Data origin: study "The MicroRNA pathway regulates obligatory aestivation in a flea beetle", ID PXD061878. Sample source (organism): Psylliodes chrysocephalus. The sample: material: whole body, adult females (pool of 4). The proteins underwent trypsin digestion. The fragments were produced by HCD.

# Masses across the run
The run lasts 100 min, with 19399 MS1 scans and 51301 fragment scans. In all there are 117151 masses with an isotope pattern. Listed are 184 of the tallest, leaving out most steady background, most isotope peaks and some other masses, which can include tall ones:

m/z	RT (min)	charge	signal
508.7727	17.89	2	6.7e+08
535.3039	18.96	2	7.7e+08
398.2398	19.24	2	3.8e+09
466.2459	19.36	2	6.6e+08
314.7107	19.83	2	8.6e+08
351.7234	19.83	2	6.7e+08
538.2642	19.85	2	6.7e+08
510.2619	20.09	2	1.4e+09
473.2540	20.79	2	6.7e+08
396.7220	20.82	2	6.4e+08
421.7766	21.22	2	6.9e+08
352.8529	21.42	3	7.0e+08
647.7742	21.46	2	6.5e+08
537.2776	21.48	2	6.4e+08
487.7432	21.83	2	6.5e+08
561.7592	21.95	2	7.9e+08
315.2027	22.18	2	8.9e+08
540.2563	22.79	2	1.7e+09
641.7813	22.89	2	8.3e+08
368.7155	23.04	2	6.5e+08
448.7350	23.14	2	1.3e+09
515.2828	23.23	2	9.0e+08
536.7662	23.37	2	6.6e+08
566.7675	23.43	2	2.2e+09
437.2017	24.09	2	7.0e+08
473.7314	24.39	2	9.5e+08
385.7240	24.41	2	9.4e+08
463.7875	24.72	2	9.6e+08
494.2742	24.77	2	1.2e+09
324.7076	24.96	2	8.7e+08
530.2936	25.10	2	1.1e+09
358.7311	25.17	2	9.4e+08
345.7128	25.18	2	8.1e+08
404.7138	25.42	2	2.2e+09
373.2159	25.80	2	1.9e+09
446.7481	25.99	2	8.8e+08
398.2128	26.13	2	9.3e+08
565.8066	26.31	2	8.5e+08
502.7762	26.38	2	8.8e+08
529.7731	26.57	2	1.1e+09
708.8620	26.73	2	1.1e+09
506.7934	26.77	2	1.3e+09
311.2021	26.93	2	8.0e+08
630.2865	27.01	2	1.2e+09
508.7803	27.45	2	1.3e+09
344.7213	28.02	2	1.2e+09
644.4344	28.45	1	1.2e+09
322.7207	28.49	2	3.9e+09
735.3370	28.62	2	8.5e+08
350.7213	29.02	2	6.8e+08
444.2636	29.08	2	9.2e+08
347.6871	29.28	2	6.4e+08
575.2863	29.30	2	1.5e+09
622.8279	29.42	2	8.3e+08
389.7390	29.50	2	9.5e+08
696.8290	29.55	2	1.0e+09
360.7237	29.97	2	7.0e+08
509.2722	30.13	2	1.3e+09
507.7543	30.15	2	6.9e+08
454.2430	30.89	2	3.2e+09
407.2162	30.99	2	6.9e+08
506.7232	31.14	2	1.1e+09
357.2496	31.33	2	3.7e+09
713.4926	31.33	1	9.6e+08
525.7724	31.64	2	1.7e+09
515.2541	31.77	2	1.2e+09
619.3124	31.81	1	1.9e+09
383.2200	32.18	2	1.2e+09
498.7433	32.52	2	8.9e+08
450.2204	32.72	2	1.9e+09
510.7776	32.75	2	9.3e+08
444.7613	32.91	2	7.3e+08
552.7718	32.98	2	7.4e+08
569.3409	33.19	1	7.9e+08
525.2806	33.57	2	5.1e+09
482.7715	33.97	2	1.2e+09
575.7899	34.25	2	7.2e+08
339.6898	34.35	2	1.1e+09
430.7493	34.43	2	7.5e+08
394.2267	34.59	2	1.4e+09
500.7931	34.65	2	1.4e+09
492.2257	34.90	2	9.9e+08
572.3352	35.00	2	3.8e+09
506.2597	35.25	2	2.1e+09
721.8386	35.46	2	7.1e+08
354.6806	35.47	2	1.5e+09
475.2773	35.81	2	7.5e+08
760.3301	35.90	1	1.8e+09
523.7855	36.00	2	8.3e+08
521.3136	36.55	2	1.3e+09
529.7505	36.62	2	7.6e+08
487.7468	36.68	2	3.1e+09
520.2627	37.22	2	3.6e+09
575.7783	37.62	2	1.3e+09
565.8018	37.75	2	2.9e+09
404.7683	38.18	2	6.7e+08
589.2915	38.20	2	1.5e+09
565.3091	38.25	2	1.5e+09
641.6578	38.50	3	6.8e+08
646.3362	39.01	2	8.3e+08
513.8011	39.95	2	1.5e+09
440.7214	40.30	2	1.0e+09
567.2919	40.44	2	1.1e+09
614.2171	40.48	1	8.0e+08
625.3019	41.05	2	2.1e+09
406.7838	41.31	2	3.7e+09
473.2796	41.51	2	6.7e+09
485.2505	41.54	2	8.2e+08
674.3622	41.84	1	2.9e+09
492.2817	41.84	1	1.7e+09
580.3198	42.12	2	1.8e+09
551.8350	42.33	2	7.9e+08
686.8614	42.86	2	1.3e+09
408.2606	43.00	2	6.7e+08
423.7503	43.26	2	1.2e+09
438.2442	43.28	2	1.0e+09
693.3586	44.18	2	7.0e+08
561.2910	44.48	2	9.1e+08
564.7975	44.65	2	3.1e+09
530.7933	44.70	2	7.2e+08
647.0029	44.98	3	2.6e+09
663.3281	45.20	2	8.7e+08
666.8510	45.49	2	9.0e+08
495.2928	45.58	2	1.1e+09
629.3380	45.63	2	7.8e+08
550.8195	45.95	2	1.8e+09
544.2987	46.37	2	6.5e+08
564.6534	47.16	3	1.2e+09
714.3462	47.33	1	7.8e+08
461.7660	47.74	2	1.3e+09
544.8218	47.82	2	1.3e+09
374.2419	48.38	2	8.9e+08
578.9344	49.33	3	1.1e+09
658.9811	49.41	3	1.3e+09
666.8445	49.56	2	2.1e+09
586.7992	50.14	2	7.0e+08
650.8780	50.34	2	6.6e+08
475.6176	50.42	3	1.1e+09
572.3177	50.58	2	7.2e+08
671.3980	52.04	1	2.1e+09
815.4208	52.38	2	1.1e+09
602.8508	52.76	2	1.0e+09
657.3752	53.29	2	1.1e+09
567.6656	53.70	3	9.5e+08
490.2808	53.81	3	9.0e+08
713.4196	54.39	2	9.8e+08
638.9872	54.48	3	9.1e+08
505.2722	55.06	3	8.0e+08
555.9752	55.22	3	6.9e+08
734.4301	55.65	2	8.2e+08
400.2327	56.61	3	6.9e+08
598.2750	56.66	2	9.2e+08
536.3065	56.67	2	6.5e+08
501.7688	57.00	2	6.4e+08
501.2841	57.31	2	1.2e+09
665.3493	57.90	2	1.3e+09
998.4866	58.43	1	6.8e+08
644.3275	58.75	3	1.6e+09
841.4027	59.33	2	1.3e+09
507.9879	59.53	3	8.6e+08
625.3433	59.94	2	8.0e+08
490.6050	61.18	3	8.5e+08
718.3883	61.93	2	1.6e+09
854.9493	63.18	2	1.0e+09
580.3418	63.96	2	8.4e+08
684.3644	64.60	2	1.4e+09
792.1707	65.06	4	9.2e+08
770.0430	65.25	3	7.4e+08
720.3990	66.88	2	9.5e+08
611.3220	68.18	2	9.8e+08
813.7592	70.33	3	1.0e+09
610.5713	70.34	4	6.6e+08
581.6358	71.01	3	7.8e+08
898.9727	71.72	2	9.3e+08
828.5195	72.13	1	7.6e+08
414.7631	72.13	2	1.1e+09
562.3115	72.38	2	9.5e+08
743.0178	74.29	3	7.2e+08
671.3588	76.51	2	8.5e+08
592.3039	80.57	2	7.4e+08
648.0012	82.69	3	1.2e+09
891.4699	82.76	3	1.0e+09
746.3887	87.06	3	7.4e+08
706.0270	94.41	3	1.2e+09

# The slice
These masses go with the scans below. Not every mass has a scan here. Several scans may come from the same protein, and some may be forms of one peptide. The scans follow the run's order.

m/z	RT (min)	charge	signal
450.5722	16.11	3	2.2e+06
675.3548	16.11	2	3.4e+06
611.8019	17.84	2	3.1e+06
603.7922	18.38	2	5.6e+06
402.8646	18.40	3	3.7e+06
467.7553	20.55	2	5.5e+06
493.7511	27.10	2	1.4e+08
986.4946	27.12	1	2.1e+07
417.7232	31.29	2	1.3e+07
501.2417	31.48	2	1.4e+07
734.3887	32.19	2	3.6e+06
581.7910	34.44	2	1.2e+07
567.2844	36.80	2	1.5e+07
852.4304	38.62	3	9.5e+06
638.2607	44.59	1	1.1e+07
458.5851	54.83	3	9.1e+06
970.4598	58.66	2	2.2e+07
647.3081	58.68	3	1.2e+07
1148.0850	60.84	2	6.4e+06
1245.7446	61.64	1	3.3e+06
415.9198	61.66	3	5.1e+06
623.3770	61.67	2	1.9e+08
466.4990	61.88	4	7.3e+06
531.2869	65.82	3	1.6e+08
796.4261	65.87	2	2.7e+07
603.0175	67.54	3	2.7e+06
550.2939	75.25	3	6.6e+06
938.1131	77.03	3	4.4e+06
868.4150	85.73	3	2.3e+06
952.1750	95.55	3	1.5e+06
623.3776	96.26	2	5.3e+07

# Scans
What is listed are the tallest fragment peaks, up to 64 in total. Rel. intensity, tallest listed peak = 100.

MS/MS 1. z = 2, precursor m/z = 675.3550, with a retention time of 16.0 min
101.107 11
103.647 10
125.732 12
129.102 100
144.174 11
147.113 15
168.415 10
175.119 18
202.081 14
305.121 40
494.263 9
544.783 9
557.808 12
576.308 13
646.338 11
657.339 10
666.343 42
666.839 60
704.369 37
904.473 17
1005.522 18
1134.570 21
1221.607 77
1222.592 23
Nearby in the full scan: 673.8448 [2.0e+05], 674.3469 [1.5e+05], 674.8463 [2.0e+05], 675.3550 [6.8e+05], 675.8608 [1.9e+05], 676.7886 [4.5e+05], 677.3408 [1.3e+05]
Best match: KSETSIQNSISR
Match probability: 99%
Close rivals: n/a
Fragment ions:
  101.11 a1
  175.12 y1
  202.08 int. NS
  494.26 y9-H2O++
  544.78 b10++
  576.31 y5
  646.34 b6
  666.34 parent-H2O++
  666.84 parent-NH3++
  704.37 y6
  904.47 y8
  1005.52 y9
  1134.57 y10
  1221.61 y11

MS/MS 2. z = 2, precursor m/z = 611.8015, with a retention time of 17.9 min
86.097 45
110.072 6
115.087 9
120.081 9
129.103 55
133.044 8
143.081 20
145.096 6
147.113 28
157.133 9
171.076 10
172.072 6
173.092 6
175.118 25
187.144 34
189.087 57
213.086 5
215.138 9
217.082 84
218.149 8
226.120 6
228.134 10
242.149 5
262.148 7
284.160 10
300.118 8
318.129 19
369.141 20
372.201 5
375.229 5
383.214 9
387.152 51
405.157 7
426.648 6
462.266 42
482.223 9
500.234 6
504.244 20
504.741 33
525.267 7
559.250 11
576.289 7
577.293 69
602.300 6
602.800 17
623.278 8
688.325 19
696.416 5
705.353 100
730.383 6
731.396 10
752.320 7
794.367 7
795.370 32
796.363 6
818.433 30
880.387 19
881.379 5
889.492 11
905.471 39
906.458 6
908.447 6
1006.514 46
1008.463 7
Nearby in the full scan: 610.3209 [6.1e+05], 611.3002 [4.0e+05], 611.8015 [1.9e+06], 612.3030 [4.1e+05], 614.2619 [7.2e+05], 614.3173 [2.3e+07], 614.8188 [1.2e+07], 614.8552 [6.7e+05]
Best match: SETSIQN[Deamidated]SISR
Match probability: 99%
Close rivals: n/a
Fragment ions:
  86.10 immonium L/I
  175.12 y1
  189.09 a2
  217.08 b2
  242.15 int. IQ
  262.15 y2
  300.12 b3-H2O
  318.13 b3
  375.23 y3
  387.15 b4-H2O
  405.16 b4
  462.27 y4
  500.23 b5-H2O
  577.29 y5
  602.80 parent-H2O++
  688.33 y6-NH3
  705.35 y6
  818.43 y7
  905.47 y8
  1006.51 y9

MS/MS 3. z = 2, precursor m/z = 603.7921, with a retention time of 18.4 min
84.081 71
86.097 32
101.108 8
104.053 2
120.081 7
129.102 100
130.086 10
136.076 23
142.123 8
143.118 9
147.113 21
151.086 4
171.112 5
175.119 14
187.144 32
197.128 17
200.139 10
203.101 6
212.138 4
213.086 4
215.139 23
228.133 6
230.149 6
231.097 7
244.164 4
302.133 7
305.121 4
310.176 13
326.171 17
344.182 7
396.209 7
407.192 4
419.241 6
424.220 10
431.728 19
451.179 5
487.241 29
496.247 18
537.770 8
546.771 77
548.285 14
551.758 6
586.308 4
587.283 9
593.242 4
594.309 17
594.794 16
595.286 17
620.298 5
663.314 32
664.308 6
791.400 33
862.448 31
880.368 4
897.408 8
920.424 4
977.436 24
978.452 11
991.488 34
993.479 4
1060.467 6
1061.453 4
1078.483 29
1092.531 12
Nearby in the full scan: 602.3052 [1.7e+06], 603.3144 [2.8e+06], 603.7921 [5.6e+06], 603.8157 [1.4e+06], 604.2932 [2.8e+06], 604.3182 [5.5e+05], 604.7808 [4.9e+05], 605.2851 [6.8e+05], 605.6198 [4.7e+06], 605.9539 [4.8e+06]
Best match: KTGEGFYNYK
Match probability: 99%
Close rivals: n/a
Fragment ions:
  84.08 immonium K-NH3
  101.11 a1
  120.08 immonium F
  129.10 y1-H2O
  130.09 y1-NH3
  136.08 immonium Y
  147.11 y1
  212.14 b2-H2O
  230.15 b2
  310.18 y2
  407.19 y3-NH3
  424.22 y3
  587.28 y4
  620.30 b6
  897.41 b8
  977.44 y8
  1060.47 b9
  1061.45 y9-NH3
  1078.48 y9
Probable co-eluting peptide: ITEAKDELMR/2 at m/z 603.31, with y1 175.12, b2 215.14, b3 344.18, y3 419.24, y4 548.29, y5 663.31, y7 862.45, y8 991.49, y9 1092.53

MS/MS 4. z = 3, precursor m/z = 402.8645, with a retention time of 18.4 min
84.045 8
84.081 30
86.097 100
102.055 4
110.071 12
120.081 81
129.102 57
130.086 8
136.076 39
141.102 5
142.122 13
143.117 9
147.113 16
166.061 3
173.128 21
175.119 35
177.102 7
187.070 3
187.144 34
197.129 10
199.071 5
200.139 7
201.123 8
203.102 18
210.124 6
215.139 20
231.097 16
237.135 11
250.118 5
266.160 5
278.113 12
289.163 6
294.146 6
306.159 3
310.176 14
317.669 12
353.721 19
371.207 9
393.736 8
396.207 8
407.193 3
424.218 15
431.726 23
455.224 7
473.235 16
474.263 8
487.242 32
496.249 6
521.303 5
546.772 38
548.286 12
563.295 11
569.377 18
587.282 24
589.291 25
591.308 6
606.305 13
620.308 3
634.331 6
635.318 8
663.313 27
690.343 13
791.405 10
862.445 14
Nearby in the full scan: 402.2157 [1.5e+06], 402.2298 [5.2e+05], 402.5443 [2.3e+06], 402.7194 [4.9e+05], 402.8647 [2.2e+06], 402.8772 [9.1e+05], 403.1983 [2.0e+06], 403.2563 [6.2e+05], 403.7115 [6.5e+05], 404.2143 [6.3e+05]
Same neutral mass as scan 3, in a different charge state and at about the same time. Recurring here: scan 3's b6, y1, y2, y3 and y4.
Best match: KTGEGFYNYK
Match probability: 99%
Close rivals: n/a
Fragment ions:
  84.05 immonium E-H2O
  84.08 immonium K-NH3
  102.06 immonium E
  120.08 immonium F
  129.10 y1-H2O
  130.09 y1-NH3
  136.08 immonium Y
  147.11 y1
  294.15 y4++
  310.18 y2
  407.19 y3-NH3
  424.22 y3
  455.22 b5-H2O
  473.24 b5
  587.28 y4
  620.31 b6
Probable co-eluting peptide: ITEAKDELMR/3 at m/z 402.54, with y1 175.12, b2 215.14, y2 306.16, y4 548.29, y5 663.31, y6 791.41, y7 862.45

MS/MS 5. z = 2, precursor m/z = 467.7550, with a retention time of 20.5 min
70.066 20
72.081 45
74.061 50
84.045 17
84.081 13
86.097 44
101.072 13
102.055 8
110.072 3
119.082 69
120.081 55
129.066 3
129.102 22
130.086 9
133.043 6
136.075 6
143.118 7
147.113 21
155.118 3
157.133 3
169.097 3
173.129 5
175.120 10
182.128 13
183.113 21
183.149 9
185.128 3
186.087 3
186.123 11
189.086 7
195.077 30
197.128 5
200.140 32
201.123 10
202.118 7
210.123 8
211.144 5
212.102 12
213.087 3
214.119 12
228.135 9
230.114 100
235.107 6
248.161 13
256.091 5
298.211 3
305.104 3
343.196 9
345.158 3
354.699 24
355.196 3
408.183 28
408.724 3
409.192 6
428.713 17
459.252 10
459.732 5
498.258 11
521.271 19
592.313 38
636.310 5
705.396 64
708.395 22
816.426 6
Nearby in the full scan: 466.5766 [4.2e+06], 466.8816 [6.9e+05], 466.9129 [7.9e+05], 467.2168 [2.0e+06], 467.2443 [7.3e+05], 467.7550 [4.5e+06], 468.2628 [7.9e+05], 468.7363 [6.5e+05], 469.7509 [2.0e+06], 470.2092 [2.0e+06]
Best match: TQLAIC[Carbamidomethyl]TK
Match probability: 99%
Close rivals: n/a
Fragment ions:
  74.06 a1
  84.05 immonium Q-NH3
  84.08 immonium K-NH3
  86.10 immonium L/I
  101.07 immonium Q
  129.10 y1-H2O
  130.09 y1-NH3
  133.04 immonium C(cam)
  147.11 y1
  202.12 a2
  212.10 b2-H2O
  213.09 b2-NH3
  230.11 b2
  248.16 y2
  298.21 int. LAI
  343.20 b3
  345.16 int. AIC[Carbamidomethyl]
  521.27 y4
  592.31 y5
  705.40 y6
  816.43 y7-NH3

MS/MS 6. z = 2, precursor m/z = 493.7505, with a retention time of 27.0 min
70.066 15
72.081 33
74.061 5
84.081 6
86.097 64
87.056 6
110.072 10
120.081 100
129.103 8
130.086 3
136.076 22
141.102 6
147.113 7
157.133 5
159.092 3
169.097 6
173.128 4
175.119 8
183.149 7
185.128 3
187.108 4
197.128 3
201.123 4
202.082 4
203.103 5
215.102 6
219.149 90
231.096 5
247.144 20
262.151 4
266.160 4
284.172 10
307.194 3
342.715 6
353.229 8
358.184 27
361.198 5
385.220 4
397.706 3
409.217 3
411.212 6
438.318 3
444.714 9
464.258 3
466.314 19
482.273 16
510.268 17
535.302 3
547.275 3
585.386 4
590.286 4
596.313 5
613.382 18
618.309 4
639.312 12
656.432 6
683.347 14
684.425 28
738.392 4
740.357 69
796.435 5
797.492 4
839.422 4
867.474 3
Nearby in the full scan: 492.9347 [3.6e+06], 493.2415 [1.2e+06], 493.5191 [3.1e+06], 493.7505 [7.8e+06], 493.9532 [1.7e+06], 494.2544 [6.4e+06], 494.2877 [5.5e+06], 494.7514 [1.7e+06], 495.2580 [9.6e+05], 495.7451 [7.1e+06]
Best match: FVTETFSR
Match probability: 99%
Close rivals: n/a
Fragment ions:
  72.08 immonium V
  74.06 immonium T
  120.08 immonium F
  173.13 int. VT-CO
  175.12 y1
  201.12 int. VT
  203.10 int. TE-CO
  219.15 a2
  231.10 int. TE
  247.14 b2
  262.15 y2
  409.22 y3
  411.21 y7-H2O++
  510.27 y4
  639.31 y5
  740.36 y6
  839.42 y7
Probable co-eluting peptide: RPVIFALSNPTHK/3 at m/z 493.95, with y1 147.11, y2 284.17, b3 353.23, y3 385.22, b4 466.31, y4 482.27, y5 596.31, b5 613.38, y6 683.35, y7 796.44, y8 867.47

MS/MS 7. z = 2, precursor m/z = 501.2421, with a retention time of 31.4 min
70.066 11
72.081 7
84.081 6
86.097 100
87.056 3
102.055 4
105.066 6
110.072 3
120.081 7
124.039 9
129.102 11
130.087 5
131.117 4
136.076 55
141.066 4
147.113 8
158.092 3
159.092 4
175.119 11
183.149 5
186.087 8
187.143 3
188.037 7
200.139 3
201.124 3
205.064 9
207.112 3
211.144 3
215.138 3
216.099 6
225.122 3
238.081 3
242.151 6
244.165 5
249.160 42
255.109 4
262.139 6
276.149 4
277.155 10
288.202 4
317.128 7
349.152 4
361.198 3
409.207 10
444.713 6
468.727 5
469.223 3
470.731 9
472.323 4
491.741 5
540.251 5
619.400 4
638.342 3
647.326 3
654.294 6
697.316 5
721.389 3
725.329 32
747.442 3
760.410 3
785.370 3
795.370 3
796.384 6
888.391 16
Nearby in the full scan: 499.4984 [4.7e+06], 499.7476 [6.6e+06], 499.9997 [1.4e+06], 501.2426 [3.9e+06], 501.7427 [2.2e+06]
Best match: IYANMFDK
Match probability: 99%
Close rivals: n/a
Fragment ions:
  84.08 immonium K-NH3
  86.10 immonium L/I
  87.06 immonium N
  120.08 immonium F
  129.10 y1-H2O
  130.09 y1-NH3
  136.08 immonium Y
  147.11 y1
  158.09 int. AN-CO
  186.09 int. AN
  249.16 a2
  262.14 y2
  277.16 b2
  317.13 int. ANM
  349.15 int. YAN
  409.21 y3
  540.25 y4
  654.29 y5
  725.33 y6
  888.39 y7

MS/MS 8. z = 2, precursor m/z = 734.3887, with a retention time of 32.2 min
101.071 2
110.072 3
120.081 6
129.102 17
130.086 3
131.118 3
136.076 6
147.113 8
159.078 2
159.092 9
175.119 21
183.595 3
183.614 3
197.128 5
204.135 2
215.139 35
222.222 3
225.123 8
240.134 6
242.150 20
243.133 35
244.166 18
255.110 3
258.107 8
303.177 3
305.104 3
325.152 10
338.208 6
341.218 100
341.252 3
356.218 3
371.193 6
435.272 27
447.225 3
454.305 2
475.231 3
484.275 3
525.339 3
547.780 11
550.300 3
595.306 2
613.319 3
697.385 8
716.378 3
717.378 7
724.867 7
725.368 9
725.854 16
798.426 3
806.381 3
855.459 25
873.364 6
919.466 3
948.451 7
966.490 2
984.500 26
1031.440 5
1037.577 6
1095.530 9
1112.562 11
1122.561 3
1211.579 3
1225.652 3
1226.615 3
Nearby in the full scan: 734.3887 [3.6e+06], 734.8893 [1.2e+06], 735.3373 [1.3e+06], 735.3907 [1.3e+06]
Best match: EIIQEGTGDALPPK
Match probability: 99%
Close rivals: n/a
Fragment ions:
  101.07 immonium Q
  129.10 y1-H2O
  130.09 y1-NH3
  147.11 y1
  159.08 int. GT
  215.14 a2
  225.12 b2-H2O
  242.15 int. IQ
  243.13 b2
  244.17 y2
  258.11 int. QE
  338.21 b3-H2O
  341.22 y3
  356.22 b3
  371.19 int. IQE
  454.31 y4
  484.28 b4
  525.34 y5
  547.78 y11-H2O++
  595.31 b5-H2O
  613.32 b5
  697.39 y7
  798.43 y8
  855.46 y9
  966.49 y10-H2O
  984.50 y10
  1095.53 y11-NH3
  1112.56 y11
  1225.65 y12

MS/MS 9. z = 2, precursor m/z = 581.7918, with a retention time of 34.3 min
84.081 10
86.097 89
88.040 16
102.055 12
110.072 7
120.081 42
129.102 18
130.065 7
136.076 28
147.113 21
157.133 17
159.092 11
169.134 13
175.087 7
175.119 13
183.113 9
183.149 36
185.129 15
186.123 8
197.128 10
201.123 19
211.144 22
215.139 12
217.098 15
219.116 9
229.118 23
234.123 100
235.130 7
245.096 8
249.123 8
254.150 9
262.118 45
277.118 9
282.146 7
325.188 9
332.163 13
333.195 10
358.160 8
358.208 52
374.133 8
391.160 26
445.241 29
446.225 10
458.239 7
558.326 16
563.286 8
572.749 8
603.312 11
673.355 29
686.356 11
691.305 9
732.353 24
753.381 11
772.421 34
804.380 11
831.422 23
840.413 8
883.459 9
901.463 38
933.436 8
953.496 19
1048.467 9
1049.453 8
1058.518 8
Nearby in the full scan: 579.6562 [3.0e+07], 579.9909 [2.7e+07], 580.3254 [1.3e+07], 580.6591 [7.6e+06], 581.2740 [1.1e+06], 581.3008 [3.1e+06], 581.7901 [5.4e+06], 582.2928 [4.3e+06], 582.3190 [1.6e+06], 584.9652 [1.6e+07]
Best match: NFEVDISPNK
Match probability: 99%
Close rivals: n/a
Fragment ions:
  84.08 immonium K-NH3
  86.10 immonium L/I
  88.04 immonium D
  102.06 immonium E
  120.08 immonium F
  129.10 y1-H2O
  147.11 y1
  183.11 int. IS-H2O
  201.12 int. IS
  229.12 int. EV
  234.12 a2
  245.10 b2-NH3
  249.12 int. FE-CO
  262.12 b2
  277.12 int. FE
  358.21 y3
  374.13 b3-NH3
  391.16 b3
  445.24 y4
  558.33 y5
  673.36 y6
  772.42 y7
  883.46 y8-H2O
  901.46 y8

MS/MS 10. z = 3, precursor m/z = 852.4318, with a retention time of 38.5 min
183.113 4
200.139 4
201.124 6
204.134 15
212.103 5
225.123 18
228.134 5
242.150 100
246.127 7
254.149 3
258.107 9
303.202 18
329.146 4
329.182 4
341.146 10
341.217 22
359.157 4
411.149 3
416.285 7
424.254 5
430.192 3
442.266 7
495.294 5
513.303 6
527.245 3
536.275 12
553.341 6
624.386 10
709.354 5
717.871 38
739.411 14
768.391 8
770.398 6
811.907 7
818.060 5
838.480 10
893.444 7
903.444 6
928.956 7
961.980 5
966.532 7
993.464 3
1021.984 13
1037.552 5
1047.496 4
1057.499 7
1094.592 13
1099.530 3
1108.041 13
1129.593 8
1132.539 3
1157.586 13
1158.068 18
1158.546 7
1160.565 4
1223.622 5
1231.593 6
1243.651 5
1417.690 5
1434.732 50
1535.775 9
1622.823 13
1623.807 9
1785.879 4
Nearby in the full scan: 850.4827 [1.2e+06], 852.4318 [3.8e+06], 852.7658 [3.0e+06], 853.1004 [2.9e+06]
Best match: IQVTAGEAYSTPNEGAQVDAHIVGK
Match probability: 99%
Close rivals: n/a
Fragment ions:
  183.11 int. VT-H2O
  200.14 int. QV-CO
  201.12 int. VT
  204.13 y2
  212.10 int. PN
  225.12 b2-NH3
  228.13 int. QV
  242.15 b2
  258.11 int. AGE
  303.20 y3
  329.15 int. AGEA
  329.18 int. QVT
  341.15 int. PNE
  341.22 b3
  359.16 int. TAGE
  416.29 y4
  424.25 b4-H2O
  442.27 b4
  495.29 b5-H2O
  513.30 b5
  553.34 y5
  624.39 y6
  709.35 y14-NH3++
  717.87 y14++
  739.41 y7
  768.39 y15++
  770.40 b8
  811.91 y16++
  838.48 y8
  893.44 y17++
  928.96 y18++
  966.53 y9
  993.46 y19++
  1021.98 y20++
  1057.50 y21++
  1094.59 y11
  1099.53 y22-NH3++
  1108.04 y22++
  1157.59 y23++
  1223.62 y12
  1417.69 y14-NH3
  1434.73 y14
  1535.78 y15
  1622.82 y16
  1785.88 y17

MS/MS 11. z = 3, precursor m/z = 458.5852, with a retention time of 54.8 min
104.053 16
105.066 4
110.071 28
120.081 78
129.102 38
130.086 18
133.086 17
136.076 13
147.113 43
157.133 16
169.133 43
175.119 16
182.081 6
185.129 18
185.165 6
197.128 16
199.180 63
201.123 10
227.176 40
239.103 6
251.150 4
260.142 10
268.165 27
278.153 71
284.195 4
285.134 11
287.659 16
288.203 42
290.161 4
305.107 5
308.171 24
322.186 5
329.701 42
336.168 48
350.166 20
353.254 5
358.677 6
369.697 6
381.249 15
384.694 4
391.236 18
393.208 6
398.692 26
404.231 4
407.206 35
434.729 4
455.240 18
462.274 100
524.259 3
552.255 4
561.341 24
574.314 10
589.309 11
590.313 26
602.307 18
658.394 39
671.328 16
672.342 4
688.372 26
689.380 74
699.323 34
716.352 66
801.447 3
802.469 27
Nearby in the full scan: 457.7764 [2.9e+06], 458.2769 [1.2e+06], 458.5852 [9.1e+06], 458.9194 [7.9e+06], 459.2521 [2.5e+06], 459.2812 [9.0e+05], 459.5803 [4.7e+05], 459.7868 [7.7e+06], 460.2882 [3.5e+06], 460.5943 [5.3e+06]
Best match: GLHFFNPVAIMK
Match probability: 99%
Close rivals: n/a
Fragment ions:
  104.05 immonium M
  110.07 immonium H
  120.08 immonium F
  129.10 y1-H2O
  130.09 y1-NH3
  147.11 y1
  157.13 int. AI-CO
  169.13 int. PV-CO
  185.13 int. AI
  197.13 int. PV
  251.15 int. LH
  260.14 y2-H2O
  268.17 int. PVA
  278.15 y2
  284.20 int. VAI
  285.13 int. HF
  290.16 b3-H2O
  308.17 b3
  329.70 y6++
  350.17 b6-NH3++
  358.68 b6++
  381.25 int. PVAI
  391.24 y3
  398.69 b7-NH3++
  407.21 b7++
  455.24 b4
  462.27 y4
  561.34 y5
  574.31 a5
  602.31 b5
  658.39 y6
  699.32 b6-NH3
  716.35 b6

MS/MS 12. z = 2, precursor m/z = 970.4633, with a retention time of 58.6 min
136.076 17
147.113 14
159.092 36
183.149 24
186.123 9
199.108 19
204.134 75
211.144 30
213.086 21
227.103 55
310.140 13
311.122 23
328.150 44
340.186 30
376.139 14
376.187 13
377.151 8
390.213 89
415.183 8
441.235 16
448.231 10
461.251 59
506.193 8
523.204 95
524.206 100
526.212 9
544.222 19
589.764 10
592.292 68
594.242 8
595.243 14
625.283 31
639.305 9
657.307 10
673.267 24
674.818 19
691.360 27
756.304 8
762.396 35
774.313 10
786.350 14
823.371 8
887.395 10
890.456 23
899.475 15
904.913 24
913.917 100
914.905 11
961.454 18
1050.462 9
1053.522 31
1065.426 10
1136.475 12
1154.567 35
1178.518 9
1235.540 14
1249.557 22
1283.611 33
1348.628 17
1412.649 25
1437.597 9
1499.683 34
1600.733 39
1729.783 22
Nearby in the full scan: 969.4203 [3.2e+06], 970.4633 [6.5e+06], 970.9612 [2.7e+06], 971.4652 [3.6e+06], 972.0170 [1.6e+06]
Best match: IPETSEETYQAVMAWGK
Match probability: 99%
Close rivals: n/a
Fragment ions:
  136.08 immonium Y
  147.11 y1
  159.09 immonium W
  183.15 a2
  186.12 y2-H2O
  199.11 int. PE-CO
  204.13 y2
  211.14 b2
  227.10 int. PE
  310.14 int. PET-H2O
  328.15 int. PET
  340.19 b3
  390.21 y3
  415.18 int. PETS
  441.24 b4
  461.25 y4
  523.20 int. EETY
  544.22 int. PETSE
  592.29 y5
  639.31 b6-H2O
  657.31 b6
  673.27 int. PETSEE
  691.36 y6
  762.40 y7
  786.35 b7
  887.40 b8
  890.46 y8
  904.91 y16-H2O++
  913.92 y16++
  961.45 parent-H2O++
  1050.46 b9
  1053.52 y9
  1154.57 y10
  1178.52 b10
  1249.56 b11
  1283.61 y11
  1348.63 b12
  1412.65 y12
  1499.68 y13
  1600.73 y14
  1729.78 y15

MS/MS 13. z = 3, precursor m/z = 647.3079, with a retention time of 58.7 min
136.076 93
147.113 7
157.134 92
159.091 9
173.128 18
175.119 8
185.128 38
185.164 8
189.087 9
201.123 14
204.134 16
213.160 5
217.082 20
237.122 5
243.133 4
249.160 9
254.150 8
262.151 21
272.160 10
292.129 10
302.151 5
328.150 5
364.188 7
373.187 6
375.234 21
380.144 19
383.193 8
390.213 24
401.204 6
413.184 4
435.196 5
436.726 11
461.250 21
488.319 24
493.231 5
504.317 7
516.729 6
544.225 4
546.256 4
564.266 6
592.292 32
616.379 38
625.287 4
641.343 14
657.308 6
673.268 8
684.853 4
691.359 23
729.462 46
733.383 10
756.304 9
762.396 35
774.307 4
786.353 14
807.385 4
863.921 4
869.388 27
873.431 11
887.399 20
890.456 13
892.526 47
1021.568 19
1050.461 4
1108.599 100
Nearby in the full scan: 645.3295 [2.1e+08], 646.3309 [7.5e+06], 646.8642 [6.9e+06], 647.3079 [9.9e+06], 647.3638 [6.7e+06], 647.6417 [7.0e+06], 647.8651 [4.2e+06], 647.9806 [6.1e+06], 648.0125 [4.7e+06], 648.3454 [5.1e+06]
The same neutral mass as scan 12, at another charge and at about the same time. Recurring here: scan 12's y1, y2, y3, y4, y5, y6, y7 and y8.
Best match: IPETSEETYQAVMAWGK
Match probability: 99%
Close rivals: n/a
Fragment ions:
  136.08 immonium Y
  147.11 y1
  159.09 immonium W
  204.13 y2
  302.15 int. AVM
  328.15 int. PET
  373.19 y3-NH3
  390.21 y3
  461.25 y4
  544.23 int. PETSE
  592.29 y5
  657.31 b6
  673.27 int. PETSEE
  691.36 y6
  762.40 y7
  786.35 b7
  869.39 b8-H2O
  873.43 y8-NH3
  887.40 b8
  890.46 y8
  1050.46 b9

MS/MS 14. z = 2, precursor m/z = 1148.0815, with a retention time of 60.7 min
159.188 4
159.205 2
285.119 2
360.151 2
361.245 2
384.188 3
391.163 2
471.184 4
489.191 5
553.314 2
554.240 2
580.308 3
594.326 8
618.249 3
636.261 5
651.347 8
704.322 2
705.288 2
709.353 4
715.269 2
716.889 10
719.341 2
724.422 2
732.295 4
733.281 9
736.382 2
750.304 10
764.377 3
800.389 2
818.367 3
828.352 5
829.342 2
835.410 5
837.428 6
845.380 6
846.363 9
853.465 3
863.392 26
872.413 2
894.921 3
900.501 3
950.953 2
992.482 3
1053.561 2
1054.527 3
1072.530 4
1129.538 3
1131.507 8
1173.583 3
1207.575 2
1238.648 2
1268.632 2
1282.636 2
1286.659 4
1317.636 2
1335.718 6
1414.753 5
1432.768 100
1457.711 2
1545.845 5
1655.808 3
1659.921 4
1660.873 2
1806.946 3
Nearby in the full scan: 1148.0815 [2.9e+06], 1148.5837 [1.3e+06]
Best match: SGSQEFNIPPNATVEYTVTLK
Match probability: 99%
Close rivals: n/a
Fragment ions:
  360.15 b4
  361.25 y3
  384.19 int. PNAT
  391.16 int. EFN
  471.18 b5-H2O
  489.19 b5
  580.31 int. PPNATV
  618.25 b6-H2O
  636.26 b6
  716.89 y13++
  724.42 y6
  732.30 b7-H2O
  733.28 b7-NH3
  750.30 b7
  845.38 b8-H2O
  846.36 b8-NH3
  853.47 y7
  863.39 b8
  1238.65 y11
  1335.72 y12
  1414.75 y13-H2O
  1432.77 y13
  1545.85 y14
  1659.92 y15
  1806.95 y16

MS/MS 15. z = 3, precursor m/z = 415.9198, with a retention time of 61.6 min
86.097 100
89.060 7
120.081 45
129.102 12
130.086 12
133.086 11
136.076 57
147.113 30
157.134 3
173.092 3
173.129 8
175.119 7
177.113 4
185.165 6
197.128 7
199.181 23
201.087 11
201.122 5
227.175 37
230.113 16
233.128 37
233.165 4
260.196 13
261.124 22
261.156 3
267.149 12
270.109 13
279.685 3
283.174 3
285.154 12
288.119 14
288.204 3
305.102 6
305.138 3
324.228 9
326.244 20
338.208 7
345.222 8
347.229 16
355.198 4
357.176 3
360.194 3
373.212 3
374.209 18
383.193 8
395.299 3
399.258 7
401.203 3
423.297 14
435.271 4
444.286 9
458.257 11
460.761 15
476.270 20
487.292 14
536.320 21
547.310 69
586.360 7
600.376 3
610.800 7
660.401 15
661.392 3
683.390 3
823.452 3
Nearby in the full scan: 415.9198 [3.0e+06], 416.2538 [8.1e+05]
Best match: LLVPYLAESIK
Match probability: 99%
Close rivals: n/a
Fragment ions:
  86.10 immonium L/I
  129.10 y1-H2O
  130.09 y1-NH3
  136.08 immonium Y
  147.11 y1
  173.09 int. AE-CO
  173.13 int. SI-CO
  197.13 int. VP
  199.18 a2
  201.09 int. AE
  201.12 int. SI
  227.18 b2
  233.13 int. PY-CO
  260.20 y2
  261.12 int. PY
  270.11 int. AES-H2O
  288.12 int. AES
  326.24 b3
  347.23 y3
  360.19 int. VPY
  374.21 int. PYL
  395.30 a4
  401.20 int. LAES
  423.30 b4
  458.26 y4-H2O
  460.76 y8++
  476.27 y4
  547.31 y5
  586.36 b5
  823.45 y7

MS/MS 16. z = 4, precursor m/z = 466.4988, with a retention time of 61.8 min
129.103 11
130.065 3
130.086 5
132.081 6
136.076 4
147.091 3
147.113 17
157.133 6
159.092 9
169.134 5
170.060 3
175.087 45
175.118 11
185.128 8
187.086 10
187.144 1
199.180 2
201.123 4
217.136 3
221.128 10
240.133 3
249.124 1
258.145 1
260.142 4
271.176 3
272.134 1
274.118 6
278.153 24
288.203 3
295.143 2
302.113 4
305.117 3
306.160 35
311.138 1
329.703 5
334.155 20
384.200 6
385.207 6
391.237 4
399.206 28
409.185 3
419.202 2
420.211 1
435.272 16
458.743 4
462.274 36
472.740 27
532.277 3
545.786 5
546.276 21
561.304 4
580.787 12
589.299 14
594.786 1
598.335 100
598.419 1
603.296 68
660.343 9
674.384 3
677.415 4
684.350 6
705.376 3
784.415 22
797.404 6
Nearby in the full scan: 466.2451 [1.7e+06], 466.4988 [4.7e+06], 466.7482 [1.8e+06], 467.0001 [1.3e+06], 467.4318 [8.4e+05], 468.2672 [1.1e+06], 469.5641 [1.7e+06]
Relative to scan 11, this peptide measures about 489.23 Da heavier. Recurring here: that scan's y1, y2, y3, y4 and y6++. Moved by the same mass, divided by the ion's charge: that scan's b3 to 797.40 (b7 here), b6++ to 603.30 (b10++ here).
Best match: DRFAGLHFFNPVAIMK
Match probability: 99%
Close rivals: n/a
Fragment ions:
  129.10 y1-H2O
  130.09 y1-NH3
  147.11 y1
  260.14 y2-H2O
  272.13 b2
  278.15 y2
  329.70 y6++
  391.24 y3
  399.21 b7++
  409.19 int. FFN
  419.20 b3
  462.27 y4
  472.74 b8++
  546.28 b9++
  594.79 b10-NH3++
  603.30 b10++
  660.34 b6
  784.42 b14-H2O++
  797.40 b7

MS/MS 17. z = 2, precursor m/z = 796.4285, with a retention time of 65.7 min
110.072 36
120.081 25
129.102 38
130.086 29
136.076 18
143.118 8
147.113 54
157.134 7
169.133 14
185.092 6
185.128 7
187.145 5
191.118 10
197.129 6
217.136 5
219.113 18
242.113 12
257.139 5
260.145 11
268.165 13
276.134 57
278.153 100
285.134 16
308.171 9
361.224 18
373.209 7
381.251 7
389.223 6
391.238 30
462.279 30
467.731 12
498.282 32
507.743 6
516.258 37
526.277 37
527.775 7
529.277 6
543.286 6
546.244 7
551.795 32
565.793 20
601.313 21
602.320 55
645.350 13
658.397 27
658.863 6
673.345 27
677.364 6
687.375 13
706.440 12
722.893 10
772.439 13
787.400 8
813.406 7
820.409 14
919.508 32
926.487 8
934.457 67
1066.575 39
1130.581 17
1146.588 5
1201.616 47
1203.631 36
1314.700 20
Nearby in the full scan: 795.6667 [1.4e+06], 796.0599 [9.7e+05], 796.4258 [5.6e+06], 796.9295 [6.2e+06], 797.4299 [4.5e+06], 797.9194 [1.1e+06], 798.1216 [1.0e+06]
Against scan 11, this peptide measures about 218.11 Da heavier. The peaks in common include scan 11's y1, y2, y3, y4 and y6. Shifted by that mass, divided by the ion's charge: scan 11's b3 to 526.28 (b5 here), b4 to 673.35 (b6 here), b5 to 820.41 (b7 here), b6 to 934.46 (b8 here), b6++ to 467.73 (b8++ here).
Best match: FAGLHFFNPVAIMK
Match probability: 99%
Close rivals: n/a
Fragment ions:
  110.07 immonium H
  120.08 immonium F
  129.10 y1-H2O
  130.09 y1-NH3
  147.11 y1
  157.13 int. AI-CO
  169.13 int. PV-CO
  185.13 int. AI
  191.12 a2
  197.13 int. PV
  219.11 b2
  257.14 int. HF-CO
  260.15 y2-H2O
  268.17 int. PVA
  276.13 b3
  278.15 y2
  285.13 int. HF
  308.17 int. GLH
  361.22 a4
  381.25 int. PVAI
  389.22 b4
  391.24 y3
  462.28 y4
  467.73 b8++
  498.28 a5
  507.74 b9-NH3++
  516.26 b9++
  526.28 b5
  546.24 int. HFFN
  565.79 b10++
  601.31 b11++
  602.32 y10++
  645.35 a6
  658.40 y6
  658.86 y11++
  673.35 b6
  687.38 y12++
  722.89 y13++
  772.44 y7
  820.41 b7
  919.51 y8
  934.46 b8
  1066.58 y9
  1130.58 b10
  1201.62 b11
  1203.63 y10
  1314.70 b12

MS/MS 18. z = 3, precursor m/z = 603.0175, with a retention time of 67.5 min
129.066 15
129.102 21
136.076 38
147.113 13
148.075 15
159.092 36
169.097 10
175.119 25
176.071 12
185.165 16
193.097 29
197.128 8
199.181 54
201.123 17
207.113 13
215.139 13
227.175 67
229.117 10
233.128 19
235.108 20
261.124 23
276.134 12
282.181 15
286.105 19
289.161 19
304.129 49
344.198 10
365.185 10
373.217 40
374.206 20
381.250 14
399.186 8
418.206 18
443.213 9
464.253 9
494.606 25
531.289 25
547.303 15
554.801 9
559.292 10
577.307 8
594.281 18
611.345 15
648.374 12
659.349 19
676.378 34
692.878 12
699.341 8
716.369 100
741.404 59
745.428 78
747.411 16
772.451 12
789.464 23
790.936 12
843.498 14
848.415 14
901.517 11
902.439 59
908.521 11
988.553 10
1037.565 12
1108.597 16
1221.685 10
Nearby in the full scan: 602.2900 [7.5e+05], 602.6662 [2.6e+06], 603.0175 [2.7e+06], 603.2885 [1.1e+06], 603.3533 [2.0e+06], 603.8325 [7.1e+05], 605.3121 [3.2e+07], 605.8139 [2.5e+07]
Relative to scan 15, this peptide measures about 561.29 Da heavier. Recurring here: that scan's b2. Shifted by that mass, divided by the ion's charge: that scan's y3 to 908.52 (y7 here), y4 to 1037.57 (y8 here), y5 to 1108.60 (y9 here), y8++ to 741.40 (y12++ here).
Best match: LLVPYLAESIKLYER
Match probability: 99%
Close rivals: n/a
Fragment ions:
  136.08 immonium Y
  175.12 y1
  199.18 a2
  227.18 b2
  374.21 int. PYL
  494.61 y12+++
  554.80 y9++
  611.35 y10++
  692.88 y11++
  741.40 y12++
  790.94 y13++
  908.52 y7
  1037.57 y8
  1108.60 y9
  1221.69 y10

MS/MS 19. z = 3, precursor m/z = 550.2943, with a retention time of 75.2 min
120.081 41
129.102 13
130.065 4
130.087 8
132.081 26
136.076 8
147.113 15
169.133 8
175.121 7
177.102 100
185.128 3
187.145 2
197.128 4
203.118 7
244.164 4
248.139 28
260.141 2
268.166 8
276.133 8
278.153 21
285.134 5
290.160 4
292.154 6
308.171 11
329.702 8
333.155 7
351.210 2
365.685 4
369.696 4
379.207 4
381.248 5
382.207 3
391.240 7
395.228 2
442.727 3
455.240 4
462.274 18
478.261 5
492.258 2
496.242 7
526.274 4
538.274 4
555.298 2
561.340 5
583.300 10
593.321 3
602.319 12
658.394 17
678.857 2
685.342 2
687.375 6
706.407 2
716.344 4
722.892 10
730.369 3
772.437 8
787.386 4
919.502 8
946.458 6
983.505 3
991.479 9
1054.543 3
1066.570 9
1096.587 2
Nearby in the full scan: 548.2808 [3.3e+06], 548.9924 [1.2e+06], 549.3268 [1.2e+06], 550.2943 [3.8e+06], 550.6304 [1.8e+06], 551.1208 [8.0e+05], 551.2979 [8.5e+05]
Compared with scan 17, the neutral mass is about 57.02 Da heavier. The peaks in common include that scan's y4, y6, y7, y8, y9, y10++, y12++ and y13++. Shifted by that mass: scan 17's b2 to 276.13, b3 to 333.16, b5 to 583.30, b6 to 730.37, b8 to 991.48.
Best match: [Carbamidomethyl]-FAGLHFFNPVAIMK
Match probability: 85%
Close rivals: none of these (prob. 15%)
Fragment ions:
  120.08 immonium F
  129.10 y1-H2O
  130.09 y1-NH3
  147.11 y1
  169.13 int. PV-CO
  177.10 a1
  185.13 int. AI
  197.13 int. PV
  248.14 a2
  260.14 y2-H2O
  268.17 int. PVA
  276.13 b2
  278.15 y2
  285.13 int. HF
  292.15 b5++
  308.17 int. GLH
  329.70 y6++
  333.16 b3
  365.69 b6++
  379.21 int. AGLH
  381.25 int. PVAI
  382.21 int. NPVA
  391.24 y3
  455.24 int. GLHF
  462.27 y4
  496.24 b8++
  561.34 y5
  583.30 b5
  602.32 y10++
  658.39 y6
  678.86 y12-NH3++
  687.38 y12++
  722.89 y13++
  730.37 b6
  772.44 y7
  919.50 y8
  991.48 b8
  1066.57 y9

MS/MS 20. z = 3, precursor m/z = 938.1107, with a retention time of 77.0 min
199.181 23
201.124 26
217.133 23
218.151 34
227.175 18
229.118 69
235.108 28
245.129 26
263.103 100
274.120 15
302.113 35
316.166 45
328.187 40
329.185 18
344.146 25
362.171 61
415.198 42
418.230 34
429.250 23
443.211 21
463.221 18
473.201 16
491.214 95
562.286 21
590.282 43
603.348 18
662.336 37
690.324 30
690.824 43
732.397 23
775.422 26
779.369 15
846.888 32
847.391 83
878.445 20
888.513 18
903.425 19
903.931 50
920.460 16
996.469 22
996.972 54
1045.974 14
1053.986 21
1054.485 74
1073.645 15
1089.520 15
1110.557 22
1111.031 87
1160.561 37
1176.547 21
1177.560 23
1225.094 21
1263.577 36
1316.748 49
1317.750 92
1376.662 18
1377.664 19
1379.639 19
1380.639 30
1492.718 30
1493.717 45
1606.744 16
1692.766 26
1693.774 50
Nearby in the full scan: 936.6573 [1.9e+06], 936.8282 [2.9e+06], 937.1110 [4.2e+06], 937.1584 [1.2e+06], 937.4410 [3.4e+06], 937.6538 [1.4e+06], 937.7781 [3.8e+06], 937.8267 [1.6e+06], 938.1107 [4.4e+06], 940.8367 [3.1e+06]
Best match: FDVEVIDWISNDLSSNQDEGKAEAK at M+3
Match probability: 65%
Close rivals: FDVEVIDWISN[Deamidated]DLSSNQDEGKAEAK at M+2 (prob. 30%)
Fragment ions (best match):
  201.12 y2-NH3
  218.15 y2
  235.11 a2
  263.10 b2
  328.19 int. VEV
  329.19 y3-H2O
  344.15 int. DVE
  362.17 b3
  415.20 int. IDW
  418.23 y4
  443.21 int. DVEV
  463.22 a4
  473.20 b4-H2O
  491.21 b4
  562.29 a5
  590.28 b5
  603.35 y6
  732.40 y7
  846.89 y16++
  847.39 y16++ M+1
  903.43 y17++
  903.93 y17++ M+1
  996.47 y18++
  996.97 y18++ M+1
  1053.99 y19++
  1054.49 y19++ M+1
  1089.52 y10
  1176.55 y11
  1177.56 y11 M+1
  1263.58 y12
  1376.66 y13
  1377.66 y13 M+1
  1692.77 y16
  1693.77 y16 M+1

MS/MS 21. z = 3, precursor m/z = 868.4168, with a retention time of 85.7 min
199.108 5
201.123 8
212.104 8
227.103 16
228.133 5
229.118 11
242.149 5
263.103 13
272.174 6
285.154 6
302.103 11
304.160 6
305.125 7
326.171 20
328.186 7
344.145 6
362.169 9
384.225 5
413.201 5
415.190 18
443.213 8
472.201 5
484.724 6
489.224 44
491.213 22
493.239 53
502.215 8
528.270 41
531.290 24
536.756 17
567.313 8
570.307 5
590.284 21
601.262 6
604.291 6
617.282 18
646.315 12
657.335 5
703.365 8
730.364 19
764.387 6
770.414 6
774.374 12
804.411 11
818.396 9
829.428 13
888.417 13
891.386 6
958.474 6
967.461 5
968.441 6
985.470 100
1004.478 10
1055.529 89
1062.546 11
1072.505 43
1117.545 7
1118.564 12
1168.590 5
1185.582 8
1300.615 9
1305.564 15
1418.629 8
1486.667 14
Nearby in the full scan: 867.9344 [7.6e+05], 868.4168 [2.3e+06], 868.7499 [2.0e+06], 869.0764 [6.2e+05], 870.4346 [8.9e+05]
Best match: FDVEVIDWIGEDLSPNQDGGIER
Match probability: 99%
Close rivals: n/a
Fragment ions:
  201.12 int. LS
  212.10 int. PN
  228.13 int. GGI
  229.12 int. VE
  263.10 b2
  304.16 y2
  328.19 int. VEV
  344.15 int. DVE
  362.17 b3
  413.20 int. DLSP
  443.21 int. DVEV
  484.72 y9-NH3++
  491.21 b4
  493.24 y9++
  531.29 y5
  536.76 y10++
  590.28 b5
  646.32 y6
  703.37 b6
  774.37 y7
  818.40 b7
  888.42 y8
  967.46 y9-H2O
  968.44 y9-NH3
  985.47 y9
  1004.48 b8
  1072.51 y10
  1117.55 b9
  1185.58 y11
  1300.62 y12
  1418.63 b12
  1486.67 y14

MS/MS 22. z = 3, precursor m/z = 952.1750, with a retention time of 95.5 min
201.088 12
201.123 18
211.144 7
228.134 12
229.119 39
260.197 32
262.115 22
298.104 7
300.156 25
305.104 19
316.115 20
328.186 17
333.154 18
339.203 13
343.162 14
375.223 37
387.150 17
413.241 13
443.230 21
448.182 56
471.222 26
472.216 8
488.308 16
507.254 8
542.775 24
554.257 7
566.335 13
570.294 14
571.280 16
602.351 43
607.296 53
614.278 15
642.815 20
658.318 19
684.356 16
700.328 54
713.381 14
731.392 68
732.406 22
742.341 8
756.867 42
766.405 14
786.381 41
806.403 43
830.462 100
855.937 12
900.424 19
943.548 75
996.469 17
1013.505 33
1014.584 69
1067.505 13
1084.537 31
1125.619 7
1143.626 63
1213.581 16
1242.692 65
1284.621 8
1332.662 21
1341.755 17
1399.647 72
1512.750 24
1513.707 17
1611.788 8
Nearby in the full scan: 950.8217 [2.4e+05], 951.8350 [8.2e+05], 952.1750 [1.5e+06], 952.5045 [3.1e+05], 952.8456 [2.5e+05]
Best match: FNADPLQNLAEADLVVEAIVENIDIK at M+1
Match probability: 90%
Close rivals: n/a
Fragment ions:
  201.09 int. AE
  201.12 int. DL-CO
  211.14 int. PL
  228.13 int. NL
  229.12 int. DL
  260.20 y2
  262.12 b2
  298.10 int. EAD-H2O
  300.16 int. ADL
  316.12 int. EAD
  328.19 int. DLV
  333.15 b3
  339.20 int. PLQ
  343.16 int. VEN
  375.22 y3
  387.15 int. AEAD
  413.24 int. VEAI
  448.18 b4
  488.31 y4
  602.35 y5
  658.32 b6
  713.38 y6-H2O
  731.39 y6
  786.38 b7
  830.46 y7
  900.42 b8
  943.55 y8
  996.47 b9-NH3
  1013.51 b9
  1014.58 y9
  1067.51 b10-NH3
  1084.54 b10
  1125.62 y10-H2O
  1143.63 y10
  1213.58 b11
  1242.69 y11
  1284.62 b12
  1341.76 y12
  1399.65 b13
  1611.79 b15

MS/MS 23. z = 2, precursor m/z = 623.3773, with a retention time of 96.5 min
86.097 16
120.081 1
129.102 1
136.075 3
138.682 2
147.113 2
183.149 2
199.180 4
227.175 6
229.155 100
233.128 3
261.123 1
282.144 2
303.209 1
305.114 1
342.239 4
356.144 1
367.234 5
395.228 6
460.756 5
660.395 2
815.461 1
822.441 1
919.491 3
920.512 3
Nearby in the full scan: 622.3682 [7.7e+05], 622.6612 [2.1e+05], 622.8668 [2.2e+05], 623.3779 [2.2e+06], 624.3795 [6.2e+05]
The same neutral mass as scan 15, at another charge, but 35 min later. The peaks in common include that scan's b2, y1 and y8++.
Best match: LLVPYLAESIK
Match probability: 90%
Close rivals: n/a
Fragment ions:
  86.10 immonium L/I
  129.10 y1-H2O
  136.08 immonium Y
  147.11 y1
  199.18 a2
  227.18 b2
  460.76 y8++
  660.40 y6
  920.51 y8

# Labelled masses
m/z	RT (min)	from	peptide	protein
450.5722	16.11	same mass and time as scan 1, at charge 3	KSETSIQNSISR	3-hydroxyacyl-CoA dehydrogenase (A0A9P0CG67)
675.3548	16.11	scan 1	KSETSIQNSISR	3-hydroxyacyl-CoA dehydrogenase (A0A9P0CG67)
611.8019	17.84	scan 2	SETSIQN[Deamidated]SISR	3-hydroxyacyl-CoA dehydrogenase (A0A9P0CG67)
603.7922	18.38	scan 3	KTGEGFYNYK	3-hydroxyacyl-CoA dehydrogenase (A0A9P0CG67)
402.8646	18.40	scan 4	KTGEGFYNYK	3-hydroxyacyl-CoA dehydrogenase (A0A9P0CG67)
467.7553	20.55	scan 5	TQLAIC[Carbamidomethyl]TK	peptidylprolyl isomerase (A0A9P0D420)
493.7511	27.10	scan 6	FVTETFSR	3-hydroxyacyl-CoA dehydrogenase (A0A9P0CG67)
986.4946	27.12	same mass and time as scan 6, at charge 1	FVTETFSR	3-hydroxyacyl-CoA dehydrogenase (A0A9P0CG67)
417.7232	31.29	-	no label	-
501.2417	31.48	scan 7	IYANMFDK	peptidylprolyl isomerase (A0A9P0D420)
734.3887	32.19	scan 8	EIIQEGTGDALPPK	peptidylprolyl isomerase (A0A9P0D420)
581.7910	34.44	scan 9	NFEVDISPNK	peptidylprolyl isomerase (A0A9P0D420)
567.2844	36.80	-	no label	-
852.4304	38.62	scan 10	IQVTAGEAYSTPNEGAQVDAHIVGK	peptidylprolyl isomerase (A0A9P0D420)
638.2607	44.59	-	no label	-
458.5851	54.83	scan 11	GLHFFNPVAIMK	3-hydroxyacyl-CoA dehydrogenase (A0A9P0CG67)
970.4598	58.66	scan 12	IPETSEETYQAVMAWGK	3-hydroxyacyl-CoA dehydrogenase (A0A9P0CG67)
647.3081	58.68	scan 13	IPETSEETYQAVMAWGK	3-hydroxyacyl-CoA dehydrogenase (A0A9P0CG67)
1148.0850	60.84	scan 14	SGSQEFNIPPNATVEYTVTLK	peptidylprolyl isomerase (A0A9P0D420)
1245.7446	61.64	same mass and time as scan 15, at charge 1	LLVPYLAESIK	3-hydroxyacyl-CoA dehydrogenase (A0A9P0CG67)
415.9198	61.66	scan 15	LLVPYLAESIK	3-hydroxyacyl-CoA dehydrogenase (A0A9P0CG67)
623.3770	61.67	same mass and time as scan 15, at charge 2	LLVPYLAESIK	3-hydroxyacyl-CoA dehydrogenase (A0A9P0CG67)
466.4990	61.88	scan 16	DRFAGLHFFNPVAIMK	3-hydroxyacyl-CoA dehydrogenase (A0A9P0CG67)
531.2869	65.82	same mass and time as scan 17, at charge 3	FAGLHFFNPVAIMK	3-hydroxyacyl-CoA dehydrogenase (A0A9P0CG67)
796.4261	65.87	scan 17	FAGLHFFNPVAIMK	3-hydroxyacyl-CoA dehydrogenase (A0A9P0CG67)
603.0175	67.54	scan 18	LLVPYLAESIKLYER	3-hydroxyacyl-CoA dehydrogenase (A0A9P0CG67)
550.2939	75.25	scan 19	[Carbamidomethyl]-FAGLHFFNPVAIMK	3-hydroxyacyl-CoA dehydrogenase (A0A9P0CG67)
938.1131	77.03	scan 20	FDVEVIDWISNDLSSNQDEGKAEAK at M+3 (uncertain)	peptidylprolyl isomerase (A0A9P0D420)
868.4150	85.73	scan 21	FDVEVIDWIGEDLSPNQDGGIER	peptidylprolyl isomerase (A0A9P0D420)
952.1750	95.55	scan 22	FNADPLQNLAEADLVVEAIVENIDIK at M+1	3-hydroxyacyl-CoA dehydrogenase (A0A9P0CG67)
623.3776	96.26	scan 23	LLVPYLAESIK	3-hydroxyacyl-CoA dehydrogenase (A0A9P0CG67)

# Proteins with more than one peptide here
- Scans 1, 2, 3, 4, 6, 11, 12, 13, 15, 16, 17, 18, 19, 22 and 23: 11 peptides of 3-hydroxyacyl-CoA dehydrogenase (PSYICH_LOCUS1880, A0A9P0CG67). These scans cover residues 59-70, 86-93, 96-121, 158-173, 180-196, 216-230 and 299-308 of its 309 residues.
- Scans 5, 7, 8, 9, 10, 14, 20 and 21: 8 peptides of peptidylprolyl isomerase (PSYICH_LOCUS13431, A0A9P0D420). These scans cover residues 24-37, 118-142, 145-154, 255-302, 355-375, 514-521 and 533-540 of its 597 residues.